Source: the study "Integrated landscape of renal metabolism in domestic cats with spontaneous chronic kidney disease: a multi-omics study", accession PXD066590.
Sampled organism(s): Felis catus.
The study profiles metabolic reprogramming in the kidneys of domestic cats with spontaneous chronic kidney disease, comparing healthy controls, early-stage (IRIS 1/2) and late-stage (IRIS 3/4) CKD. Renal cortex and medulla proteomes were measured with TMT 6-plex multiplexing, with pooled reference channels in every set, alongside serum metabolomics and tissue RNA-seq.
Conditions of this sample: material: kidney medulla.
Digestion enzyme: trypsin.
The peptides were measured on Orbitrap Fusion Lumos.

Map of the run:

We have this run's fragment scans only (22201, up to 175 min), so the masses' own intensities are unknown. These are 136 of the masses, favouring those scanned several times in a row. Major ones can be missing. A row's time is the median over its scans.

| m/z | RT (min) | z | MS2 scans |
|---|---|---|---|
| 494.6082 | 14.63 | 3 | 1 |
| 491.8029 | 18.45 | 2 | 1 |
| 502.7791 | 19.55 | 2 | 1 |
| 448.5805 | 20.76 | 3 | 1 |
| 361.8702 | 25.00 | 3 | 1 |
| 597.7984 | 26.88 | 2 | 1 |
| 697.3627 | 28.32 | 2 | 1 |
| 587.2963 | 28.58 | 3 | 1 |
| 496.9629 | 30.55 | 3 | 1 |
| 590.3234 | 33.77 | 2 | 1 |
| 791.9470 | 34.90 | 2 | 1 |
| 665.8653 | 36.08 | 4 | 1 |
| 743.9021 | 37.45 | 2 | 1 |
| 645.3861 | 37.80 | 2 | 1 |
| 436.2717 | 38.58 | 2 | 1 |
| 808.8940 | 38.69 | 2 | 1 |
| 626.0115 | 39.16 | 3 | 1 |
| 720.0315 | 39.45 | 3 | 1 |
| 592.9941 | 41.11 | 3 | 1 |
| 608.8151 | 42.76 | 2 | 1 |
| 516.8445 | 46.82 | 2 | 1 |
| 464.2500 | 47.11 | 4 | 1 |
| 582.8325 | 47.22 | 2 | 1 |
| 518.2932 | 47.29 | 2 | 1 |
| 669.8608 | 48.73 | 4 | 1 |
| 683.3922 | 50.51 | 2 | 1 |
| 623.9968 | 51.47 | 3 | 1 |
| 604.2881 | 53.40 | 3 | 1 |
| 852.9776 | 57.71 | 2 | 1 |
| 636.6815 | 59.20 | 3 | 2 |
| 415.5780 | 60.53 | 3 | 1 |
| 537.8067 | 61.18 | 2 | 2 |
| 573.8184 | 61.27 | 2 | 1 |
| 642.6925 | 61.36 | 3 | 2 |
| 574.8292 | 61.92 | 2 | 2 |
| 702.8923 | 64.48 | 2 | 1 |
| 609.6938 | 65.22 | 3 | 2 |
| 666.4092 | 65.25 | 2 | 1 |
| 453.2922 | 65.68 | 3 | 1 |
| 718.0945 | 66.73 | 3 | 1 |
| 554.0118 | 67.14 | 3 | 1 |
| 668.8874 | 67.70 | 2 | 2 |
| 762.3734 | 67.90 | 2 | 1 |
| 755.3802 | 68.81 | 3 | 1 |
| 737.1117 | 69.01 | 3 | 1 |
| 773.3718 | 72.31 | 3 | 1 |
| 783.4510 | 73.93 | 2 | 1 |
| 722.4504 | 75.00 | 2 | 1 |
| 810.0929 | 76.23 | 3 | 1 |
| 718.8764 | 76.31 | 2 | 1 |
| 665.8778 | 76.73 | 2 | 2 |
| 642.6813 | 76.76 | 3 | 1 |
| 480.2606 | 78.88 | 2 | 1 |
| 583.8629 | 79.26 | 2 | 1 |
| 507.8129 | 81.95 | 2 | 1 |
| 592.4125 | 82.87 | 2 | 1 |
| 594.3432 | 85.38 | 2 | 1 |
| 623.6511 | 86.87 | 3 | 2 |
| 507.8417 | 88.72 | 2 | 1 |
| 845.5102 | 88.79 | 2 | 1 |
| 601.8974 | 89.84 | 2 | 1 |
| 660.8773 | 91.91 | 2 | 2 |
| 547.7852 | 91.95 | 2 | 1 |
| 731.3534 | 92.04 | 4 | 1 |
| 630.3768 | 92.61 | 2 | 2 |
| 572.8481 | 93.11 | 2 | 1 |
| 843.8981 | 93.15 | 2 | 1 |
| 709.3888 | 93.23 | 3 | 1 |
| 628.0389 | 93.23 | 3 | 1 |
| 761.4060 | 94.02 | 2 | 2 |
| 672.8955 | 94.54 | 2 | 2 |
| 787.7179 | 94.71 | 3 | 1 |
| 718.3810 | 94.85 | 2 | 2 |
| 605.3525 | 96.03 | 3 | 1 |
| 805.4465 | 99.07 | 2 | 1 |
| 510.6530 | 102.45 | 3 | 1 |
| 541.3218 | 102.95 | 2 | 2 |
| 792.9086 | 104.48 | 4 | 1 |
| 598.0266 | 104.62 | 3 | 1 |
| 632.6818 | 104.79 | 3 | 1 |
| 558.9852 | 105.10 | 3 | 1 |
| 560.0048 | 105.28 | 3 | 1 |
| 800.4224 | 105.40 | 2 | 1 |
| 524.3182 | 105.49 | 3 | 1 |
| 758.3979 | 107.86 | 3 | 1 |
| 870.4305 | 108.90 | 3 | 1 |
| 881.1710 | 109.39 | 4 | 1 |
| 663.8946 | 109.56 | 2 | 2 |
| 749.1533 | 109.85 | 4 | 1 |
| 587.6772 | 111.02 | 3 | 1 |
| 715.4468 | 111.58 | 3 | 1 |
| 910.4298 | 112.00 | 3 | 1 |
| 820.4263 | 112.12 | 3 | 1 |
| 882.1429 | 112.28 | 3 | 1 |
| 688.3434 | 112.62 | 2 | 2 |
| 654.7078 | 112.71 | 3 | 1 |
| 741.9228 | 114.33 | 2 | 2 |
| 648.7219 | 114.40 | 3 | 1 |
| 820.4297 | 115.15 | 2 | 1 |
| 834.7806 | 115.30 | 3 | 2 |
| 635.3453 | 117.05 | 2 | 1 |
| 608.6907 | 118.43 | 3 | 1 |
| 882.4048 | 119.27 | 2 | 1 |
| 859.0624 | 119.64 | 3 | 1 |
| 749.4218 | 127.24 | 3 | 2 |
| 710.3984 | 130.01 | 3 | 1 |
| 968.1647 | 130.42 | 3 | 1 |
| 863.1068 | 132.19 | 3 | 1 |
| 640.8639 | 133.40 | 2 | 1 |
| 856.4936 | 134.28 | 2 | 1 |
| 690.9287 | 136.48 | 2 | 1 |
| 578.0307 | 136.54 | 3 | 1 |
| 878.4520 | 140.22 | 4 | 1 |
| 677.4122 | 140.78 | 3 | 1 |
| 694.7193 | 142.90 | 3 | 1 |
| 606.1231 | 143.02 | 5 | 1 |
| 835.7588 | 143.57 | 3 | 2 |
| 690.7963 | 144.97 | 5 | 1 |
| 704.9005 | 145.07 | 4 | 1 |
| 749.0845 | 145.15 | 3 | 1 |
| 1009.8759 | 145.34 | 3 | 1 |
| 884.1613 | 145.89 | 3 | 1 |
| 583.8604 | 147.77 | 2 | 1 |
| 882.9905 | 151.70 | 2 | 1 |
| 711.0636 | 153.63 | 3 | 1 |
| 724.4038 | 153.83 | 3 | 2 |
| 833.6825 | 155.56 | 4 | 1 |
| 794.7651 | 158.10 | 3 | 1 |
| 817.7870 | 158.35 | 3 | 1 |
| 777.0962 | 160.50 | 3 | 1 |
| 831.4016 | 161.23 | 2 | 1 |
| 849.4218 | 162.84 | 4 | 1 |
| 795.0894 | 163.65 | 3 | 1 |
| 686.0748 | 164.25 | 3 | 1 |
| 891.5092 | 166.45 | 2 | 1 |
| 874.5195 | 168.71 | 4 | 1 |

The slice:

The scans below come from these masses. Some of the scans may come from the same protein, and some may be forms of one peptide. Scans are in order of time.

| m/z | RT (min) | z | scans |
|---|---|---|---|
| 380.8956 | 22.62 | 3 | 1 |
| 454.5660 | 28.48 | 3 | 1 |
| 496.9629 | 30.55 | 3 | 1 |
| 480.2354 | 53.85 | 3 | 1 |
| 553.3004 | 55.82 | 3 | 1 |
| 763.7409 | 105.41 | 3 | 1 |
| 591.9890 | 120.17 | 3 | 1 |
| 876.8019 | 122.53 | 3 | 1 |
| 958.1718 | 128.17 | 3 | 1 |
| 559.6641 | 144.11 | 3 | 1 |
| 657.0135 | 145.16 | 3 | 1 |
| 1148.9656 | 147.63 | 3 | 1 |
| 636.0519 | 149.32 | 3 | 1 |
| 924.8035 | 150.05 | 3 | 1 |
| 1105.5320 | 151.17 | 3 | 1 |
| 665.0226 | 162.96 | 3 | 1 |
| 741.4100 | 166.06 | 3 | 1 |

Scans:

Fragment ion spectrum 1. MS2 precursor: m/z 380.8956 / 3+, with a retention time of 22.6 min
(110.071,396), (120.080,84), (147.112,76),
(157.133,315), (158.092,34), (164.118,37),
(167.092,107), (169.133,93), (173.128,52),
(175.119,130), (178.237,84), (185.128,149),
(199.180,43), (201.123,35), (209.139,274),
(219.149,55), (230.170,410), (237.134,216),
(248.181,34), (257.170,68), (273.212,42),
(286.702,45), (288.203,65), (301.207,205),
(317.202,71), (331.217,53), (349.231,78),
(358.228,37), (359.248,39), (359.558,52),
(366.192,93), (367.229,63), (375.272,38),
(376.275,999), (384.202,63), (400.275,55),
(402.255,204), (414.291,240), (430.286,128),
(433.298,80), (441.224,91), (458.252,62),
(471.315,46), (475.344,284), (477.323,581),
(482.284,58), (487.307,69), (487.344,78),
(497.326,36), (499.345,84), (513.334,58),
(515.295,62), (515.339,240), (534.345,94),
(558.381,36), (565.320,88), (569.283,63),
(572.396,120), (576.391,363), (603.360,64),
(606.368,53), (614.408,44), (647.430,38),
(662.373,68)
First choice: HVFGQPVK[TMT6plex], probability 99%
From: Coronin (CORO1B, A0ABI8A6A9)
Fragment annotation: [(110.07, "Imm-H"), (120.08, "Imm-F"), (209.14, "a2"), (230.17, "tag ion"), (237.13, "b2"), (286.70, "y3(2+)"), (359.25, "y1-17"), (366.19, "b3-18"), (376.28, "y1"), (384.20, "b3"), (441.22, "b4"), (475.34, "y2"), (569.28, "b5"), (572.40, "y3")]

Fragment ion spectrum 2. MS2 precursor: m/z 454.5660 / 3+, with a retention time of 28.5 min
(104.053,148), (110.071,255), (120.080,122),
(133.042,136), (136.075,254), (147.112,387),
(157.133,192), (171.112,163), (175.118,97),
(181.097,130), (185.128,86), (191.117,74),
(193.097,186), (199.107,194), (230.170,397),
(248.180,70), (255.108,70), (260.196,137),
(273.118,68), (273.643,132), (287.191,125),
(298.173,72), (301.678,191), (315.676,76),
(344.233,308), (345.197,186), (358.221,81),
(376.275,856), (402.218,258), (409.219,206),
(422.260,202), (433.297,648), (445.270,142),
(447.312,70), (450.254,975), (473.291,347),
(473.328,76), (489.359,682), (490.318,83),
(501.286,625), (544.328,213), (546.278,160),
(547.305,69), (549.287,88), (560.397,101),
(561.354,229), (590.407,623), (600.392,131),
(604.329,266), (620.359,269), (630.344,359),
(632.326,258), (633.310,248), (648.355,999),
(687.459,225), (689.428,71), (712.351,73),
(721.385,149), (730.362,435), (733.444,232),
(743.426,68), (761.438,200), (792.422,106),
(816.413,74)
First choice: [TMT6plex]-N[Deamidated]GVMPSHFSR, probability 99%
From: Small ribosomal subunit protein eS19 (JPT2, A0ABI7Z5N7)
Fragment annotation: [(104.05, "Imm-M"), (110.07, "Imm-H"), (120.08, "Imm-F"), (175.12, "y1"), (230.17, "tag ion"), (273.64, "y4(2+)"), (345.20, "b1"), (402.22, "b2"), (409.22, "y3"), (473.29, "a3"), (501.29, "b3"), (546.28, "y4"), (604.33, "a4"), (632.33, "b4"), (633.31, "y5"), (712.35, "b5-17"), (730.36, "y6"), (816.41, "b6")]

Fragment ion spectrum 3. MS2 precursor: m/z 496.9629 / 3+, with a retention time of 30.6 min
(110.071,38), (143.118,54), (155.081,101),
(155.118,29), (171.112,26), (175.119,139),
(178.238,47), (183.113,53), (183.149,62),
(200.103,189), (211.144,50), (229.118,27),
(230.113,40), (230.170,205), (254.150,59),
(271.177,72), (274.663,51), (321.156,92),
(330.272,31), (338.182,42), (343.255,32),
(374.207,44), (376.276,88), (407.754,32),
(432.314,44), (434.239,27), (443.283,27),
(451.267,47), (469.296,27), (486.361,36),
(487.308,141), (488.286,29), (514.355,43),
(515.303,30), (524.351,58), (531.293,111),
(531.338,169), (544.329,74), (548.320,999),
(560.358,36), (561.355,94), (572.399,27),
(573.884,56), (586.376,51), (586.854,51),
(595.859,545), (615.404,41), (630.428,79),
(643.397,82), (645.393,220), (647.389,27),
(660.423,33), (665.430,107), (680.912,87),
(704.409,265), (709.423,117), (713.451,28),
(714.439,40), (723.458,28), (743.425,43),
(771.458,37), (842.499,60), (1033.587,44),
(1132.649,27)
First choice: AGAVEK[TMT6plex]GVPLYR, probability 99%
From: phosphopyruvate hydratase (ENO1, A0ABI8AHC4)
Fragment annotation: [(143.12, "internal-AV-28"), (171.11, "internal-AV"), (175.12, "y1"), (183.15, "internal-PL-28"), (200.10, "b3"), (211.14, "internal-PL"), (229.12, "internal-VE"), (230.17, "tag ion"), (254.15, "internal-GVP"), (274.66, "y4(2+)"), (321.16, "y2-17"), (338.18, "y2"), (374.21, "internal-PLY"), (434.24, "y3-17"), (451.27, "y3"), (469.30, "internal-EK[TMT6plex]-18"), (487.31, "internal-EK[TMT6plex]"), (514.36, "internal-K[TMT6plex]GV"), (531.29, "y4-17"), (531.34, "y7(2+)"), (544.33, "internal-EK[TMT6plex]G"), (548.32, "y4"), (586.38, "internal-VEK[TMT6plex]"), (586.85, "y8-18(2+)"), (595.86, "y8(2+)"), (643.40, "internal-VEK[TMT6plex]G"), (645.39, "y9(2+)"), (647.39, "y5"), (680.91, "y10(2+)"), (704.41, "y6"), (709.42, "y11(2+)"), (842.50, "b7")]

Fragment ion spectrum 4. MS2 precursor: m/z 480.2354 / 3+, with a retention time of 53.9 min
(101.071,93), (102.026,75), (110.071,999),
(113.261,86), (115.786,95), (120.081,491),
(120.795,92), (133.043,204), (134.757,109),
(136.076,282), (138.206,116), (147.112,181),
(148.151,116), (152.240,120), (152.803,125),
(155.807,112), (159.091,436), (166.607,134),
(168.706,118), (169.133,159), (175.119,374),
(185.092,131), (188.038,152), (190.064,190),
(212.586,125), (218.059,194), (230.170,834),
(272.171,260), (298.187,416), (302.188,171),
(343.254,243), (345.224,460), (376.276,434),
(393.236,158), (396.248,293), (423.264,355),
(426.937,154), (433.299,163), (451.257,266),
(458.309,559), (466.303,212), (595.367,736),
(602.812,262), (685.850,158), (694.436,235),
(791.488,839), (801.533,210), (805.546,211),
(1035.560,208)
First choice: unidentified

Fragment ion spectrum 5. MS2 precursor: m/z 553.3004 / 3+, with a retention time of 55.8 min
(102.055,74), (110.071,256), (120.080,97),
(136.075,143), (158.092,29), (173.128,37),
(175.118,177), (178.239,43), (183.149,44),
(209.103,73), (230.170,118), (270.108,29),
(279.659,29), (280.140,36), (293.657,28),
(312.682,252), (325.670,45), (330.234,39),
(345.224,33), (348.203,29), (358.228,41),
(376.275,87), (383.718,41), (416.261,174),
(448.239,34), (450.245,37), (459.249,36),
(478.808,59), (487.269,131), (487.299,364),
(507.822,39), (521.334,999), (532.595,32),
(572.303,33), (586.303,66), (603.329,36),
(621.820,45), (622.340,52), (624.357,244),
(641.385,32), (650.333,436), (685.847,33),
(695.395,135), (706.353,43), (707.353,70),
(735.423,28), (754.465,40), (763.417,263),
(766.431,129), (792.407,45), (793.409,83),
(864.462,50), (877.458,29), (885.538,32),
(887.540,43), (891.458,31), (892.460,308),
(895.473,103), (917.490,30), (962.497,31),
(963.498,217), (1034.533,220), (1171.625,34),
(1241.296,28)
First choice: [TMT6plex]-QEYLEAAHAAGIR, probability 99%
From: Uridine phosphorylase 1 (UPP1, A0ABI7XSI2)
Fragment annotation: [(102.06, "Imm-E"), (110.07, "Imm-H"), (136.08, "Imm-Y"), (158.09, "y1-17"), (175.12, "y1"), (209.10, "internal-AH"), (230.17, "tag ion"), (280.14, "internal-AAH"), (312.68, "y6(2+)"), (330.23, "a1"), (345.22, "y3"), (348.20, "y7(2+)"), (358.23, "b1"), (383.72, "y8(2+)"), (416.26, "y4"), (448.24, "y9(2+)"), (487.27, "b2"), (487.30, "y5"), (586.30, "b8(2+)"), (621.82, "b9(2+)"), (622.34, "a3"), (624.36, "y6"), (650.33, "b3"), (685.85, "b11(2+)"), (695.40, "y7"), (735.42, "a4"), (763.42, "b4"), (766.43, "y8"), (864.46, "a5"), (877.46, "y9-18"), (892.46, "b5"), (895.47, "y9"), (963.50, "b6"), (1034.53, "b7"), (1171.63, "y11")]

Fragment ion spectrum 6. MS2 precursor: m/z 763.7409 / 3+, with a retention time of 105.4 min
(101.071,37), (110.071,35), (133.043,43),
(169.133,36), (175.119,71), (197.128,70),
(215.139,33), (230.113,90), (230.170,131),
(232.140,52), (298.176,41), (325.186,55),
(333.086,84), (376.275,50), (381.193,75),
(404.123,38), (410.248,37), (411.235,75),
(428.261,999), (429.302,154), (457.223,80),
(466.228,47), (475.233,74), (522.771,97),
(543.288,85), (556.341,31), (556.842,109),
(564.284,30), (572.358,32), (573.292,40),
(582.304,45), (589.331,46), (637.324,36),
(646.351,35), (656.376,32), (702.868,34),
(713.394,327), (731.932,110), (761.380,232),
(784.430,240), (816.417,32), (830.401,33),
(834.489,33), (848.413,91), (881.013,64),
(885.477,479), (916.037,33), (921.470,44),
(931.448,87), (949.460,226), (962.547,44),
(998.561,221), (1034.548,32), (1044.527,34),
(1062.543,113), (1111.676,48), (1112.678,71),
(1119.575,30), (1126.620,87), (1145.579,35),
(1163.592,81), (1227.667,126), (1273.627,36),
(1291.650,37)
First choice: K[TMT6plex]AC[Carbamidomethyl]GDSTLTQITAGLDPVGR, probability 99%
From: G protein subunit beta 2 (GNB2, A0ABI7WBD1)
Fragment annotation: [(101.07, "Imm-Q"), (133.04, "Imm-C(cam)"), (169.13, "internal-PV-28"), (175.12, "y1"), (197.13, "internal-PV"), (215.14, "internal-TL"), (230.11, "internal-TQ"), (230.17, "tag ion"), (232.14, "y2"), (333.09, "internal-C[Carbamidomethyl]GD"), (381.19, "b5(2+)"), (404.12, "internal-AC[Carbamidomethyl]GD"), (410.25, "y4-18"), (411.24, "y4-17"), (428.26, "y4"), (429.30, "b2"), (466.23, "b7-18(2+)"), (475.23, "b7(2+)"), (522.77, "b8-18(2+)"), (543.29, "y5"), (573.29, "b9-18(2+)"), (582.30, "b9(2+)"), (589.33, "b3"), (637.32, "b10-18(2+)"), (646.35, "b4"), (656.38, "y6"), (702.87, "b11(2+)"), (713.39, "y7"), (761.38, "b5"), (784.43, "y8"), (830.40, "b6-18"), (848.41, "b6"), (885.48, "y9"), (921.47, "a7"), (931.45, "b7-18"), (949.46, "b7"), (998.56, "y10"), (1034.55, "a8"), (1044.53, "b8-18"), (1062.54, "b8"), (1126.62, "y11"), (1145.58, "b9-18"), (1163.59, "b9"), (1227.67, "y12"), (1291.65, "b10")]

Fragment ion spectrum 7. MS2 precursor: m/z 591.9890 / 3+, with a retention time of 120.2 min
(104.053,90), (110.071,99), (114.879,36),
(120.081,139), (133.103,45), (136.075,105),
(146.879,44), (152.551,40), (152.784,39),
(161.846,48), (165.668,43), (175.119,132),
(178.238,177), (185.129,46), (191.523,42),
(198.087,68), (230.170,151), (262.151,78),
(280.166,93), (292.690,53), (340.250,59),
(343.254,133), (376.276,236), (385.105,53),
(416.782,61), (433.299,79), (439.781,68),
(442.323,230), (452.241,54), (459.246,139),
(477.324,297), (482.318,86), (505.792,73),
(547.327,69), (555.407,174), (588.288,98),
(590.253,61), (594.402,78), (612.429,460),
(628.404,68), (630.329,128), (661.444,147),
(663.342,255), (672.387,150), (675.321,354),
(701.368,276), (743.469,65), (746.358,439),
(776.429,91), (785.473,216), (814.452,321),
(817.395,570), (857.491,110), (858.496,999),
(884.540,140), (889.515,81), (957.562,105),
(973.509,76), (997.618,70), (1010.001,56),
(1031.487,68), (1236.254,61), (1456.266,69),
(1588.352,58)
First choice: [TMT6plex]-IVIGMDVAASEFHR, probability 99%
From: a variant or close relative of phosphopyruvate hydratase (ENO1, A0ABI8AHC4)
Fragment annotation: [(104.05, "Imm-M"), (110.07, "Imm-H"), (120.08, "Imm-F"), (175.12, "y1"), (230.17, "tag ion"), (343.25, "b1"), (442.32, "b2"), (459.25, "y3"), (555.41, "b3"), (588.29, "y4"), (612.43, "b4"), (675.32, "y5"), (743.47, "b5"), (746.36, "y6"), (817.40, "y7"), (858.50, "b6"), (957.56, "b7"), (1031.49, "y9")]

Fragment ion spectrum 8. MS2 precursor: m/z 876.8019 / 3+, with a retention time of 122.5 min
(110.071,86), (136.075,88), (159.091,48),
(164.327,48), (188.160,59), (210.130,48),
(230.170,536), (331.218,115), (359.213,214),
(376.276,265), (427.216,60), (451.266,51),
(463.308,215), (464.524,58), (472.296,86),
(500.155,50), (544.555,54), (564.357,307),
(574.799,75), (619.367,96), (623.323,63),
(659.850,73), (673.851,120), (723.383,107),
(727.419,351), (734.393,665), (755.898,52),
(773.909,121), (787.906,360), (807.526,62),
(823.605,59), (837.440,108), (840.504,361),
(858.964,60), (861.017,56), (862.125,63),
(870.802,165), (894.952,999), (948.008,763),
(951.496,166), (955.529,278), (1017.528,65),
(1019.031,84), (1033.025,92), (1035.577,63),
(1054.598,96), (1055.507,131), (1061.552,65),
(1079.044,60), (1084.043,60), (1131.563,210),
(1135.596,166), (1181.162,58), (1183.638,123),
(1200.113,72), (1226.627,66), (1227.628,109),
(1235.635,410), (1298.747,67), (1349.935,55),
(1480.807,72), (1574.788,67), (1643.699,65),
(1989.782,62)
First choice: [TMT6plex]-EIFDSRGNPTVEVDLYTSK[TMT6plex], probability 99%
From: phosphopyruvate hydratase (ENO1, A0ABI8AHC4)
Fragment annotation: [(136.08, "Imm-Y"), (230.17, "tag ion"), (331.22, "a1"), (359.21, "b1"), (376.28, "y1"), (427.22, "internal-PTVE"), (463.31, "y2"), (472.30, "b2"), (564.36, "y3"), (574.80, "b8(2+)"), (619.37, "b3"), (623.32, "b9(2+)"), (673.85, "b10(2+)"), (723.38, "b11(2+)"), (727.42, "y4"), (734.39, "b4"), (787.91, "b12(2+)"), (837.44, "b13(2+)"), (840.50, "y5"), (870.80, "prec-18(3+)"), (894.95, "b14(2+)"), (948.01, "y15(2+)"), (951.50, "b15(2+)"), (955.53, "y6"), (1017.53, "b7-17"), (1033.03, "b16(2+)"), (1054.60, "y7"), (1131.56, "b8-17"), (1135.60, "y18(2+)"), (1183.64, "y8"), (1227.63, "b9-18"), (1480.81, "y11"), (1574.79, "b12")]

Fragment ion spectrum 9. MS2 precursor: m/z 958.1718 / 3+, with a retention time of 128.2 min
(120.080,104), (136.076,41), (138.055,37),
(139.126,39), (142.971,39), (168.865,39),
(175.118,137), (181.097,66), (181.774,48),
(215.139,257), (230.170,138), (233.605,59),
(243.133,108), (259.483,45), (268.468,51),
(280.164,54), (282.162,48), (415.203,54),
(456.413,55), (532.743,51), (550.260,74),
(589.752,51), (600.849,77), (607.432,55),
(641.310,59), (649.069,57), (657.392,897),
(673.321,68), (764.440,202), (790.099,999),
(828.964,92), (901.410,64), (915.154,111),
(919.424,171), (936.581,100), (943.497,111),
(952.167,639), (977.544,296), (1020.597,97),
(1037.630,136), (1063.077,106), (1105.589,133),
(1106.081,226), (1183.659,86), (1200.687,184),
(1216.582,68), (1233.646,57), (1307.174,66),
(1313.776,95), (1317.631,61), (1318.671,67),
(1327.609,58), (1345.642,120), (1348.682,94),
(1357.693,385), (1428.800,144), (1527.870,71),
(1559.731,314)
First choice: EIFDSRGNPTVEVDLYTSK[TMT6plex]GLFR, probability 99%
From: phosphopyruvate hydratase (ENO1, A0ABI8AHC4)
Fragment annotation: [(120.08, "Imm-F"), (136.08, "Imm-Y"), (175.12, "y1"), (215.14, "a2"), (230.17, "tag ion"), (243.13, "b2"), (415.20, "internal-SRGN"), (550.26, "b10-18(2+)"), (600.85, "y8(2+)"), (641.31, "internal-PTVEVD"), (657.39, "y9(2+)"), (673.32, "b12(2+)"), (764.44, "y11(2+)"), (828.96, "y12(2+)"), (901.41, "b8-18"), (915.15, "y22(3+)"), (919.42, "b8"), (936.58, "y6"), (952.17, "prec-18(3+)"), (977.54, "y15(2+)"), (1020.60, "y7-17"), (1037.63, "y7"), (1063.08, "y17(2+)"), (1183.66, "y8-17"), (1200.69, "y8"), (1233.65, "y20-17(2+)"), (1307.17, "y21-17(2+)"), (1313.78, "y9"), (1345.64, "b12"), (1428.80, "y10"), (1527.87, "y11"), (1559.73, "b14")]

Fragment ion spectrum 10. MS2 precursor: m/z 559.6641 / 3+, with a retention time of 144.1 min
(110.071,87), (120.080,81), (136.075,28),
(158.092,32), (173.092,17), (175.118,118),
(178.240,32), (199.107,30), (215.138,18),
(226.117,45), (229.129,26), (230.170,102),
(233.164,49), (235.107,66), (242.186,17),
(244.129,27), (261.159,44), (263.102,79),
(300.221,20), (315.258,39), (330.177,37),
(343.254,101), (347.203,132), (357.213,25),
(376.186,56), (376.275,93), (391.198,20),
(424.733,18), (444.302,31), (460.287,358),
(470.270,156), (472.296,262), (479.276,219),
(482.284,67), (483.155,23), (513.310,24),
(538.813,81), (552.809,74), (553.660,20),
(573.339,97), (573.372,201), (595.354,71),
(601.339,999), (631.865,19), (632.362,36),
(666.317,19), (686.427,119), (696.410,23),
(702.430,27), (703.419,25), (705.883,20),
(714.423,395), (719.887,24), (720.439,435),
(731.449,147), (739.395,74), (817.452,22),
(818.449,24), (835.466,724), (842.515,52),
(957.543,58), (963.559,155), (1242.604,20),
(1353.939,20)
First choice: IEEIK[TMT6plex]DFLLTAR, probability 99%
From: Large ribosomal subunit protein eL38 (RPL38, A0ABI8A8M0)
Fragment annotation: [(120.08, "Imm-F"), (158.09, "y1-17"), (173.09, "internal-TA"), (175.12, "y1"), (215.14, "a2"), (229.13, "y2-17"), (230.17, "tag ion"), (233.16, "internal-FL-28"), (235.11, "internal-DF-28"), (261.16, "internal-FL"), (263.10, "internal-DF"), (330.18, "y3-17"), (347.20, "y3"), (376.19, "internal-DFL"), (460.29, "y4"), (470.27, "b6-18(2+)"), (479.28, "b6(2+)"), (552.81, "b7(2+)"), (553.66, "prec-18(3+)"), (573.37, "y5"), (702.43, "y6-18"), (703.42, "y6-17"), (720.44, "y6"), (817.45, "y7-18"), (835.47, "y7"), (842.52, "b5"), (957.54, "b6")]

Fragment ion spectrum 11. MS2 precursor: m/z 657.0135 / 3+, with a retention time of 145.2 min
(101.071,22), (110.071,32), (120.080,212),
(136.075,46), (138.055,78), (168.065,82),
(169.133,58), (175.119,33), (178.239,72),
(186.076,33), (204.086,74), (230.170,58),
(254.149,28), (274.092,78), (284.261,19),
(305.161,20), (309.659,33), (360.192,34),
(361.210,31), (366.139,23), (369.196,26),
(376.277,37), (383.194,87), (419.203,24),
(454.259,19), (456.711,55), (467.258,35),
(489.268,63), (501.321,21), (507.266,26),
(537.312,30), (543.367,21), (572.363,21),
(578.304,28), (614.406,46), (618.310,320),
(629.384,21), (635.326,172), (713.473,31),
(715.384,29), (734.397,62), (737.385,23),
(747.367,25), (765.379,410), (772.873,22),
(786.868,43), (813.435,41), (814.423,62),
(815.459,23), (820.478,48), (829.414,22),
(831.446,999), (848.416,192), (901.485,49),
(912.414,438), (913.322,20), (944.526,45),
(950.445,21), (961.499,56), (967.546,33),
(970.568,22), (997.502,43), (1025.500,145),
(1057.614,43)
First choice: [TMT6plex]-MQEFM[Oxidation]ILPVGAANFR, probability 99%
From: phosphopyruvate hydratase (ENO1, A0ABI8AHC4)
Fragment annotation: [(101.07, "Imm-Q"), (120.08, "Imm-F"), (175.12, "y1"), (230.17, "tag ion"), (254.15, "internal-PVG"), (305.16, "y2-17"), (361.21, "b1"), (419.20, "y3-17"), (489.27, "b2"), (507.27, "y4"), (578.30, "y5"), (618.31, "b3"), (635.33, "y6"), (734.40, "y7"), (737.39, "a4"), (747.37, "b4-18"), (765.38, "b4"), (814.42, "y8-17"), (831.45, "y8"), (848.42, "b5-64"), (912.41, "b5"), (944.53, "y9"), (961.50, "b6-64"), (997.50, "a6"), (1025.50, "b6"), (1057.61, "y10")]

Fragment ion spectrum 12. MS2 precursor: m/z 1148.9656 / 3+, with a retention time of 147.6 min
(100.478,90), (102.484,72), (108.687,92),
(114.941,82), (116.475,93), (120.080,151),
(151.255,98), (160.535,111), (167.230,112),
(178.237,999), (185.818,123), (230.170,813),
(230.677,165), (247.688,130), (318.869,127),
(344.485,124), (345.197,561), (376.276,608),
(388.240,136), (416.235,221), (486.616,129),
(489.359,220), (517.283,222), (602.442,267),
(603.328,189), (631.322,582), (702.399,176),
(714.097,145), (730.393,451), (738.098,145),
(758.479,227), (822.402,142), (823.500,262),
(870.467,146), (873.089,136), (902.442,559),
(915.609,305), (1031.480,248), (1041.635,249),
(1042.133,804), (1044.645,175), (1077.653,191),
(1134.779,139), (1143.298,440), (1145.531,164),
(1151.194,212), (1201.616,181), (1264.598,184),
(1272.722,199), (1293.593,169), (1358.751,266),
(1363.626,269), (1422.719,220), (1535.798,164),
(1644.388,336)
First choice: [TMT6plex]-DATNVGDEGGFAPNILENK[TMT6plex]EALELLK[TMT6plex], probability 99%
From: phosphopyruvate hydratase (ENO1, A0ABI8AHC4)
Fragment annotation: [(120.08, "Imm-F"), (230.17, "tag ion"), (345.20, "b1"), (376.28, "y1"), (388.24, "a2"), (416.24, "b2"), (489.36, "y2"), (517.28, "b3"), (602.44, "y3"), (603.33, "a4"), (631.32, "b4"), (702.40, "a5"), (730.39, "b5"), (758.48, "y9(2+)"), (902.44, "b7"), (915.61, "y6"), (1031.48, "b8"), (1041.64, "y14(2+)"), (1044.65, "y7"), (1143.30, "prec-17(3+)"), (1145.53, "b10"), (1363.63, "b12")]

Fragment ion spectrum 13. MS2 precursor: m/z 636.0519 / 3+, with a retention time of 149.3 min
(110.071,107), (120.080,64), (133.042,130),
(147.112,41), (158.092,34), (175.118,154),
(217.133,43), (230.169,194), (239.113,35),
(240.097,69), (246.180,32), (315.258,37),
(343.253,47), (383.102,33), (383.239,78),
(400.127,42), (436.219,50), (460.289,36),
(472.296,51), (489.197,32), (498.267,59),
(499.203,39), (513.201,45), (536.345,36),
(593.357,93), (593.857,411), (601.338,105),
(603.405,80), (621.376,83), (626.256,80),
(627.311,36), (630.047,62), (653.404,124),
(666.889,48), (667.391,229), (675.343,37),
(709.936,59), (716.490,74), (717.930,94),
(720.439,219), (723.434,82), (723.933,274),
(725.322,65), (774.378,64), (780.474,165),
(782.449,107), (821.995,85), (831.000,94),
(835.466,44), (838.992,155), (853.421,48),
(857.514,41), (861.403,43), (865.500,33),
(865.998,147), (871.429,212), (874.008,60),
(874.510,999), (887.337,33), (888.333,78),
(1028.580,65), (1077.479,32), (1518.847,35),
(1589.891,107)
Compared with scan 10, this peptide measures about 229.16 Da heavier. Shared peaks include that scan's y1, y4, y6 and y7. Shifted by that mass, divided by the ion's charge: that scan's b6(2+) to 593.86, b7(2+) to 667.39.
First choice: [TMT6plex]-IEEIK[TMT6plex]DFLLTAR, probability 99%
From: Large ribosomal subunit protein eL38 (RPL38, A0ABI8A8M0)
Fragment annotation: [(120.08, "Imm-F"), (158.09, "y1-17"), (175.12, "y1"), (230.17, "tag ion"), (315.26, "a1"), (343.25, "b1"), (460.29, "y4"), (472.30, "b2"), (536.35, "b5(2+)"), (593.86, "b6(2+)"), (601.34, "b3"), (630.05, "prec-18(3+)"), (653.40, "y9(2+)"), (667.39, "b7(2+)"), (717.93, "y10(2+)"), (720.44, "y6"), (723.93, "b8(2+)"), (780.47, "b9(2+)"), (782.45, "y11(2+)"), (822.00, "b10-18(2+)"), (831.00, "b10(2+)"), (835.47, "y7"), (857.51, "b11-18(2+)")]

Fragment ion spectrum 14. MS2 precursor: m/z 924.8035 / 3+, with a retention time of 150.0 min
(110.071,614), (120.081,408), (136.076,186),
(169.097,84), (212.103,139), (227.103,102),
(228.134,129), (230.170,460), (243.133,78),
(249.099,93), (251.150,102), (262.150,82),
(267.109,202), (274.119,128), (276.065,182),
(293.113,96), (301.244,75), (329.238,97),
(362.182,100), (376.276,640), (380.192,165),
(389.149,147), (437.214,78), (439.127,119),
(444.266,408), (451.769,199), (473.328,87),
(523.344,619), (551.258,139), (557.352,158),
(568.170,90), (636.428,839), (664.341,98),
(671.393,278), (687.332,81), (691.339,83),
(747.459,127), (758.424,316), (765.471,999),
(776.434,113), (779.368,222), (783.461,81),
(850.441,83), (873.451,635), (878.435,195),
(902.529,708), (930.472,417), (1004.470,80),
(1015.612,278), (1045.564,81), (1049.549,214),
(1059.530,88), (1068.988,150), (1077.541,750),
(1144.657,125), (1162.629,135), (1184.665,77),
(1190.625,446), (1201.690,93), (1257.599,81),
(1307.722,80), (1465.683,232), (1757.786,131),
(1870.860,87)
First choice: [TMT6plex]-VDLNSN[Deamidated]GFIC[Carbamidomethyl]DYELHELFK[TMT6plex], probability 99%
From: Plastin-3 (PLS3, A0ABI7VY50)
Fragment annotation: [(110.07, "Imm-H"), (120.08, "Imm-F"), (136.08, "Imm-Y"), (228.13, "internal-LN"), (230.17, "tag ion"), (243.13, "internal-EL"), (249.10, "internal-HE-18"), (251.15, "internal-LH"), (267.11, "internal-HE"), (276.07, "internal-C[Carbamidomethyl]D"), (293.11, "internal-YE"), (301.24, "a1"), (329.24, "b1"), (362.18, "internal-ELH-18"), (376.28, "y1"), (380.19, "internal-ELH"), (389.15, "internal-IC[Carbamidomethyl]D"), (439.13, "internal-C[Carbamidomethyl]DY"), (444.27, "b2"), (451.77, "y5(2+)"), (523.34, "y2"), (557.35, "b3"), (568.17, "internal-C[Carbamidomethyl]DYE"), (636.43, "y3"), (671.39, "b4"), (747.46, "y4-18"), (758.42, "b5"), (765.47, "y4"), (873.45, "b6"), (902.53, "y5"), (930.47, "b7"), (1004.47, "b15(2+)"), (1015.61, "y6"), (1049.55, "a8"), (1059.53, "b8-18"), (1068.99, "b16(2+)"), (1077.54, "b8"), (1144.66, "y7"), (1162.63, "a9"), (1190.63, "b9"), (1307.72, "y8"), (1465.68, "b11"), (1757.79, "b13"), (1870.86, "b14")]

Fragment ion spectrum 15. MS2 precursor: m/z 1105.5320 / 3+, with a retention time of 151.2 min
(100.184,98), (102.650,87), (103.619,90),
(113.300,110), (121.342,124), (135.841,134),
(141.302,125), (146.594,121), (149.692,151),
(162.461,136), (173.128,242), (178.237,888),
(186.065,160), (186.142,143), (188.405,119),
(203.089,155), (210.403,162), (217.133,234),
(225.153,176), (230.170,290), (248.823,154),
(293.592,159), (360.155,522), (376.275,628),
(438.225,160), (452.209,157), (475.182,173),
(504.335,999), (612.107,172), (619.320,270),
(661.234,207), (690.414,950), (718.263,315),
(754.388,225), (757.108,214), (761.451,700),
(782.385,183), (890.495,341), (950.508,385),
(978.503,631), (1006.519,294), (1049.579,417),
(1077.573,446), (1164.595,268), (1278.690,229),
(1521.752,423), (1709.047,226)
First choice: SFIRDYPVVSIEDPFDQDDWEAWQK[TMT6plex], probability 90%
From: phosphopyruvate hydratase (ENO1, A0ABI8AHC4)
Fragment annotation: [(230.17, "tag ion"), (360.16, "internal-DPF"), (376.28, "y1"), (475.18, "internal-DPFD"), (504.34, "y2"), (619.32, "b5"), (690.41, "y3"), (718.26, "internal-PFDQDD"), (754.39, "a6"), (761.45, "y4"), (782.39, "b6"), (890.50, "y5"), (950.51, "a8"), (978.50, "b8"), (1049.58, "a9"), (1077.57, "b9"), (1164.60, "b10"), (1521.75, "b13")]

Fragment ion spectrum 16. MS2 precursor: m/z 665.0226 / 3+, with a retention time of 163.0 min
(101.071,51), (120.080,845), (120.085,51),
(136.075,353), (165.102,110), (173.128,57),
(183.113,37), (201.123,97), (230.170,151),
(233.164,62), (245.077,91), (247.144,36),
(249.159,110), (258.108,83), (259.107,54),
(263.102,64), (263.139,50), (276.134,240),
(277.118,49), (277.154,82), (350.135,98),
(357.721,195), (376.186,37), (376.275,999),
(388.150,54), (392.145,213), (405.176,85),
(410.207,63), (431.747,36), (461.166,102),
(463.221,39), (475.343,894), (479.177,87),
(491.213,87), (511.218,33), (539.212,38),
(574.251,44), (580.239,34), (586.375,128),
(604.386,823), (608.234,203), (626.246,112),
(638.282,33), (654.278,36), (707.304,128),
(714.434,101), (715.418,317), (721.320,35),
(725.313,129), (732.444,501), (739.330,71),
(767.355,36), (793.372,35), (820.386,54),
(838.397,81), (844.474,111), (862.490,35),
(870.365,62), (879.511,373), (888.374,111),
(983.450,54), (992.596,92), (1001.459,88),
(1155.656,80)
First choice: ISFDEFVYIFQEVK[TMT6plex], probability 99%
From: Plastin-3 (PLS3, A0ABI7VY50)
Fragment annotation: [(101.07, "Imm-Q"), (120.08, "Imm-F"), (136.08, "Imm-Y"), (173.13, "a2"), (183.11, "b2-18"), (201.12, "b2"), (230.17, "tag ion"), (245.08, "internal-DE"), (247.14, "internal-FV"), (249.16, "internal-YI-28"), (258.11, "internal-QE"), (259.11, "internal-EF-18"), (263.10, "internal-FD"), (263.14, "internal-VY"), (276.13, "internal-FQ"), (277.12, "internal-EF"), (277.15, "internal-YI"), (350.14, "internal-SFD"), (357.72, "y4-18(2+)"), (376.19, "internal-EFV"), (376.28, "y1"), (392.15, "internal-FDE"), (405.18, "internal-FQE"), (410.21, "internal-FVY"), (431.75, "y5-17(2+)"), (463.22, "b4"), (475.34, "y2"), (479.18, "internal-SFDE"), (491.21, "internal-DEFV"), (539.21, "internal-FDEF"), (574.25, "b5-18"), (586.38, "y3-18"), (604.39, "y3"), (714.43, "y4-18"), (715.42, "y4-17"), (721.32, "b6-18"), (732.44, "y4"), (739.33, "b6"), (820.39, "b7-18"), (838.40, "b7"), (862.49, "y5-17"), (879.51, "y5"), (983.45, "b8-18"), (992.60, "y6"), (1001.46, "b8"), (1155.66, "y7")]

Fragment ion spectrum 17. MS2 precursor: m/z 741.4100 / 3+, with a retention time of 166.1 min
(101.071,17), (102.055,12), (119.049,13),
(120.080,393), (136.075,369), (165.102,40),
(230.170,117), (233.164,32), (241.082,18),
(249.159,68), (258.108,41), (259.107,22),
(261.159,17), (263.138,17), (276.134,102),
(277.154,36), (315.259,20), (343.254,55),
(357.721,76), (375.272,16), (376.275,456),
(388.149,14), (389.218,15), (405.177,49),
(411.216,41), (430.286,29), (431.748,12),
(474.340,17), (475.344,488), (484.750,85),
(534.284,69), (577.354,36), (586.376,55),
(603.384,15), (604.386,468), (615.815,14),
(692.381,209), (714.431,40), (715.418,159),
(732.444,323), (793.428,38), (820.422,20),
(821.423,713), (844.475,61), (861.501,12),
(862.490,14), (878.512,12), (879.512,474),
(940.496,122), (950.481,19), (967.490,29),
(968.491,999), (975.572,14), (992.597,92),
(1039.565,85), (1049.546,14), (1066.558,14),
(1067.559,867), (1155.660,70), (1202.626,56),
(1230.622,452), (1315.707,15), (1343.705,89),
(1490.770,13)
Relative to scan 16, this peptide measures about 229.16 Da heavier. Shared peaks include that scan's y1, y2, y3, y4, y5, y6 and y7. Moved by the same mass: scan 16's b2 to 430.29, b4 to 692.38, b6 to 968.49, b7 to 1067.56, b8 to 1230.62.
First choice: [TMT6plex]-ISFDEFVYIFQEVK[TMT6plex], probability 99%
From: Plastin-3 (PLS3, A0ABI7VY50)
Fragment annotation: [(101.07, "Imm-Q"), (102.06, "Imm-E"), (120.08, "Imm-F"), (136.08, "Imm-Y"), (230.17, "tag ion"), (233.16, "internal-IF-28"), (249.16, "internal-YI-28"), (258.11, "internal-QE"), (261.16, "internal-IF"), (263.14, "internal-VY"), (276.13, "internal-FQ"), (277.15, "internal-YI"), (315.26, "a1"), (343.25, "b1"), (357.72, "y4-18(2+)"), (376.28, "y1"), (389.22, "internal-IFQ"), (405.18, "internal-FQE"), (430.29, "b2"), (431.75, "y5-17(2+)"), (475.34, "y2"), (577.35, "b3"), (586.38, "y3-18"), (604.39, "y3"), (692.38, "b4"), (714.43, "y4-18"), (715.42, "y4-17"), (732.44, "y4"), (793.43, "a5"), (821.42, "b5"), (861.50, "y5-18"), (862.49, "y5-17"), (879.51, "y5"), (940.50, "a6"), (950.48, "b6-18"), (968.49, "b6"), (975.57, "y6-17"), (992.60, "y6"), (1039.57, "a7"), (1049.55, "b7-18"), (1067.56, "b7"), (1155.66, "y7"), (1202.63, "a8"), (1230.62, "b8"), (1315.71, "a9"), (1343.71, "b9"), (1490.77, "b10")]

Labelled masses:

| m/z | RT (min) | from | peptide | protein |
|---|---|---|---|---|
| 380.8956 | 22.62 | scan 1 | HVFGQPVK[TMT6plex] | CORO1B |
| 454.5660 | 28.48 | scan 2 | [TMT6plex]-N[Deamidated]GVMPSHFSR | JPT2 |
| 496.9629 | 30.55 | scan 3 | AGAVEK[TMT6plex]GVPLYR | ENO1 |
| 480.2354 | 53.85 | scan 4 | unassigned | - |
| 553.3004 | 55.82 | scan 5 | [TMT6plex]-QEYLEAAHAAGIR | UPP1 |
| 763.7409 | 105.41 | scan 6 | K[TMT6plex]AC[Carbamidomethyl]GDSTLTQITAGLDPVGR | GNB2 |
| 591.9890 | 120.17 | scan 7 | [TMT6plex]-IVIGMDVAASEFHR | a variant or close relative of ENO1 |
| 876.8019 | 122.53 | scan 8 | [TMT6plex]-EIFDSRGNPTVEVDLYTSK[TMT6plex] | ENO1 |
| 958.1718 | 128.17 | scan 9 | EIFDSRGNPTVEVDLYTSK[TMT6plex]GLFR | ENO1 |
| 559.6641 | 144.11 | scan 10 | IEEIK[TMT6plex]DFLLTAR | RPL38 |
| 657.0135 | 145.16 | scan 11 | [TMT6plex]-MQEFM[Oxidation]ILPVGAANFR | ENO1 |
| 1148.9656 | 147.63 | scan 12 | [TMT6plex]-DATNVGDEGGFAPNILENK[TMT6plex]EALELLK[TMT6plex] | ENO1 |
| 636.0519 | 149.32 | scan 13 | [TMT6plex]-IEEIK[TMT6plex]DFLLTAR | RPL38 |
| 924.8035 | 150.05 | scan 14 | [TMT6plex]-VDLNSN[Deamidated]GFIC[Carbamidomethyl]DYELHELFK[TMT6plex] | PLS3 |
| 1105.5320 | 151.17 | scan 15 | SFIRDYPVVSIEDPFDQDDWEAWQK[TMT6plex] | ENO1 |
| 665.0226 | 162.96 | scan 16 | ISFDEFVYIFQEVK[TMT6plex] | PLS3 |
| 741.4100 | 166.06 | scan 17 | [TMT6plex]-ISFDEFVYIFQEVK[TMT6plex] | PLS3 |

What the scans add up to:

- Scans 3, 7, 8, 9, 11, 12 and 15: 7 peptides of phosphopyruvate hydratase (ENO1, A0ABI8AHC4) or of its close relatives.
- Scans 14, 16 and 17: 2 peptides of Plastin-3 (PLS3, A0ABI7VY50). These scans cover residues 24-42 and 72-85 of its 639 residues.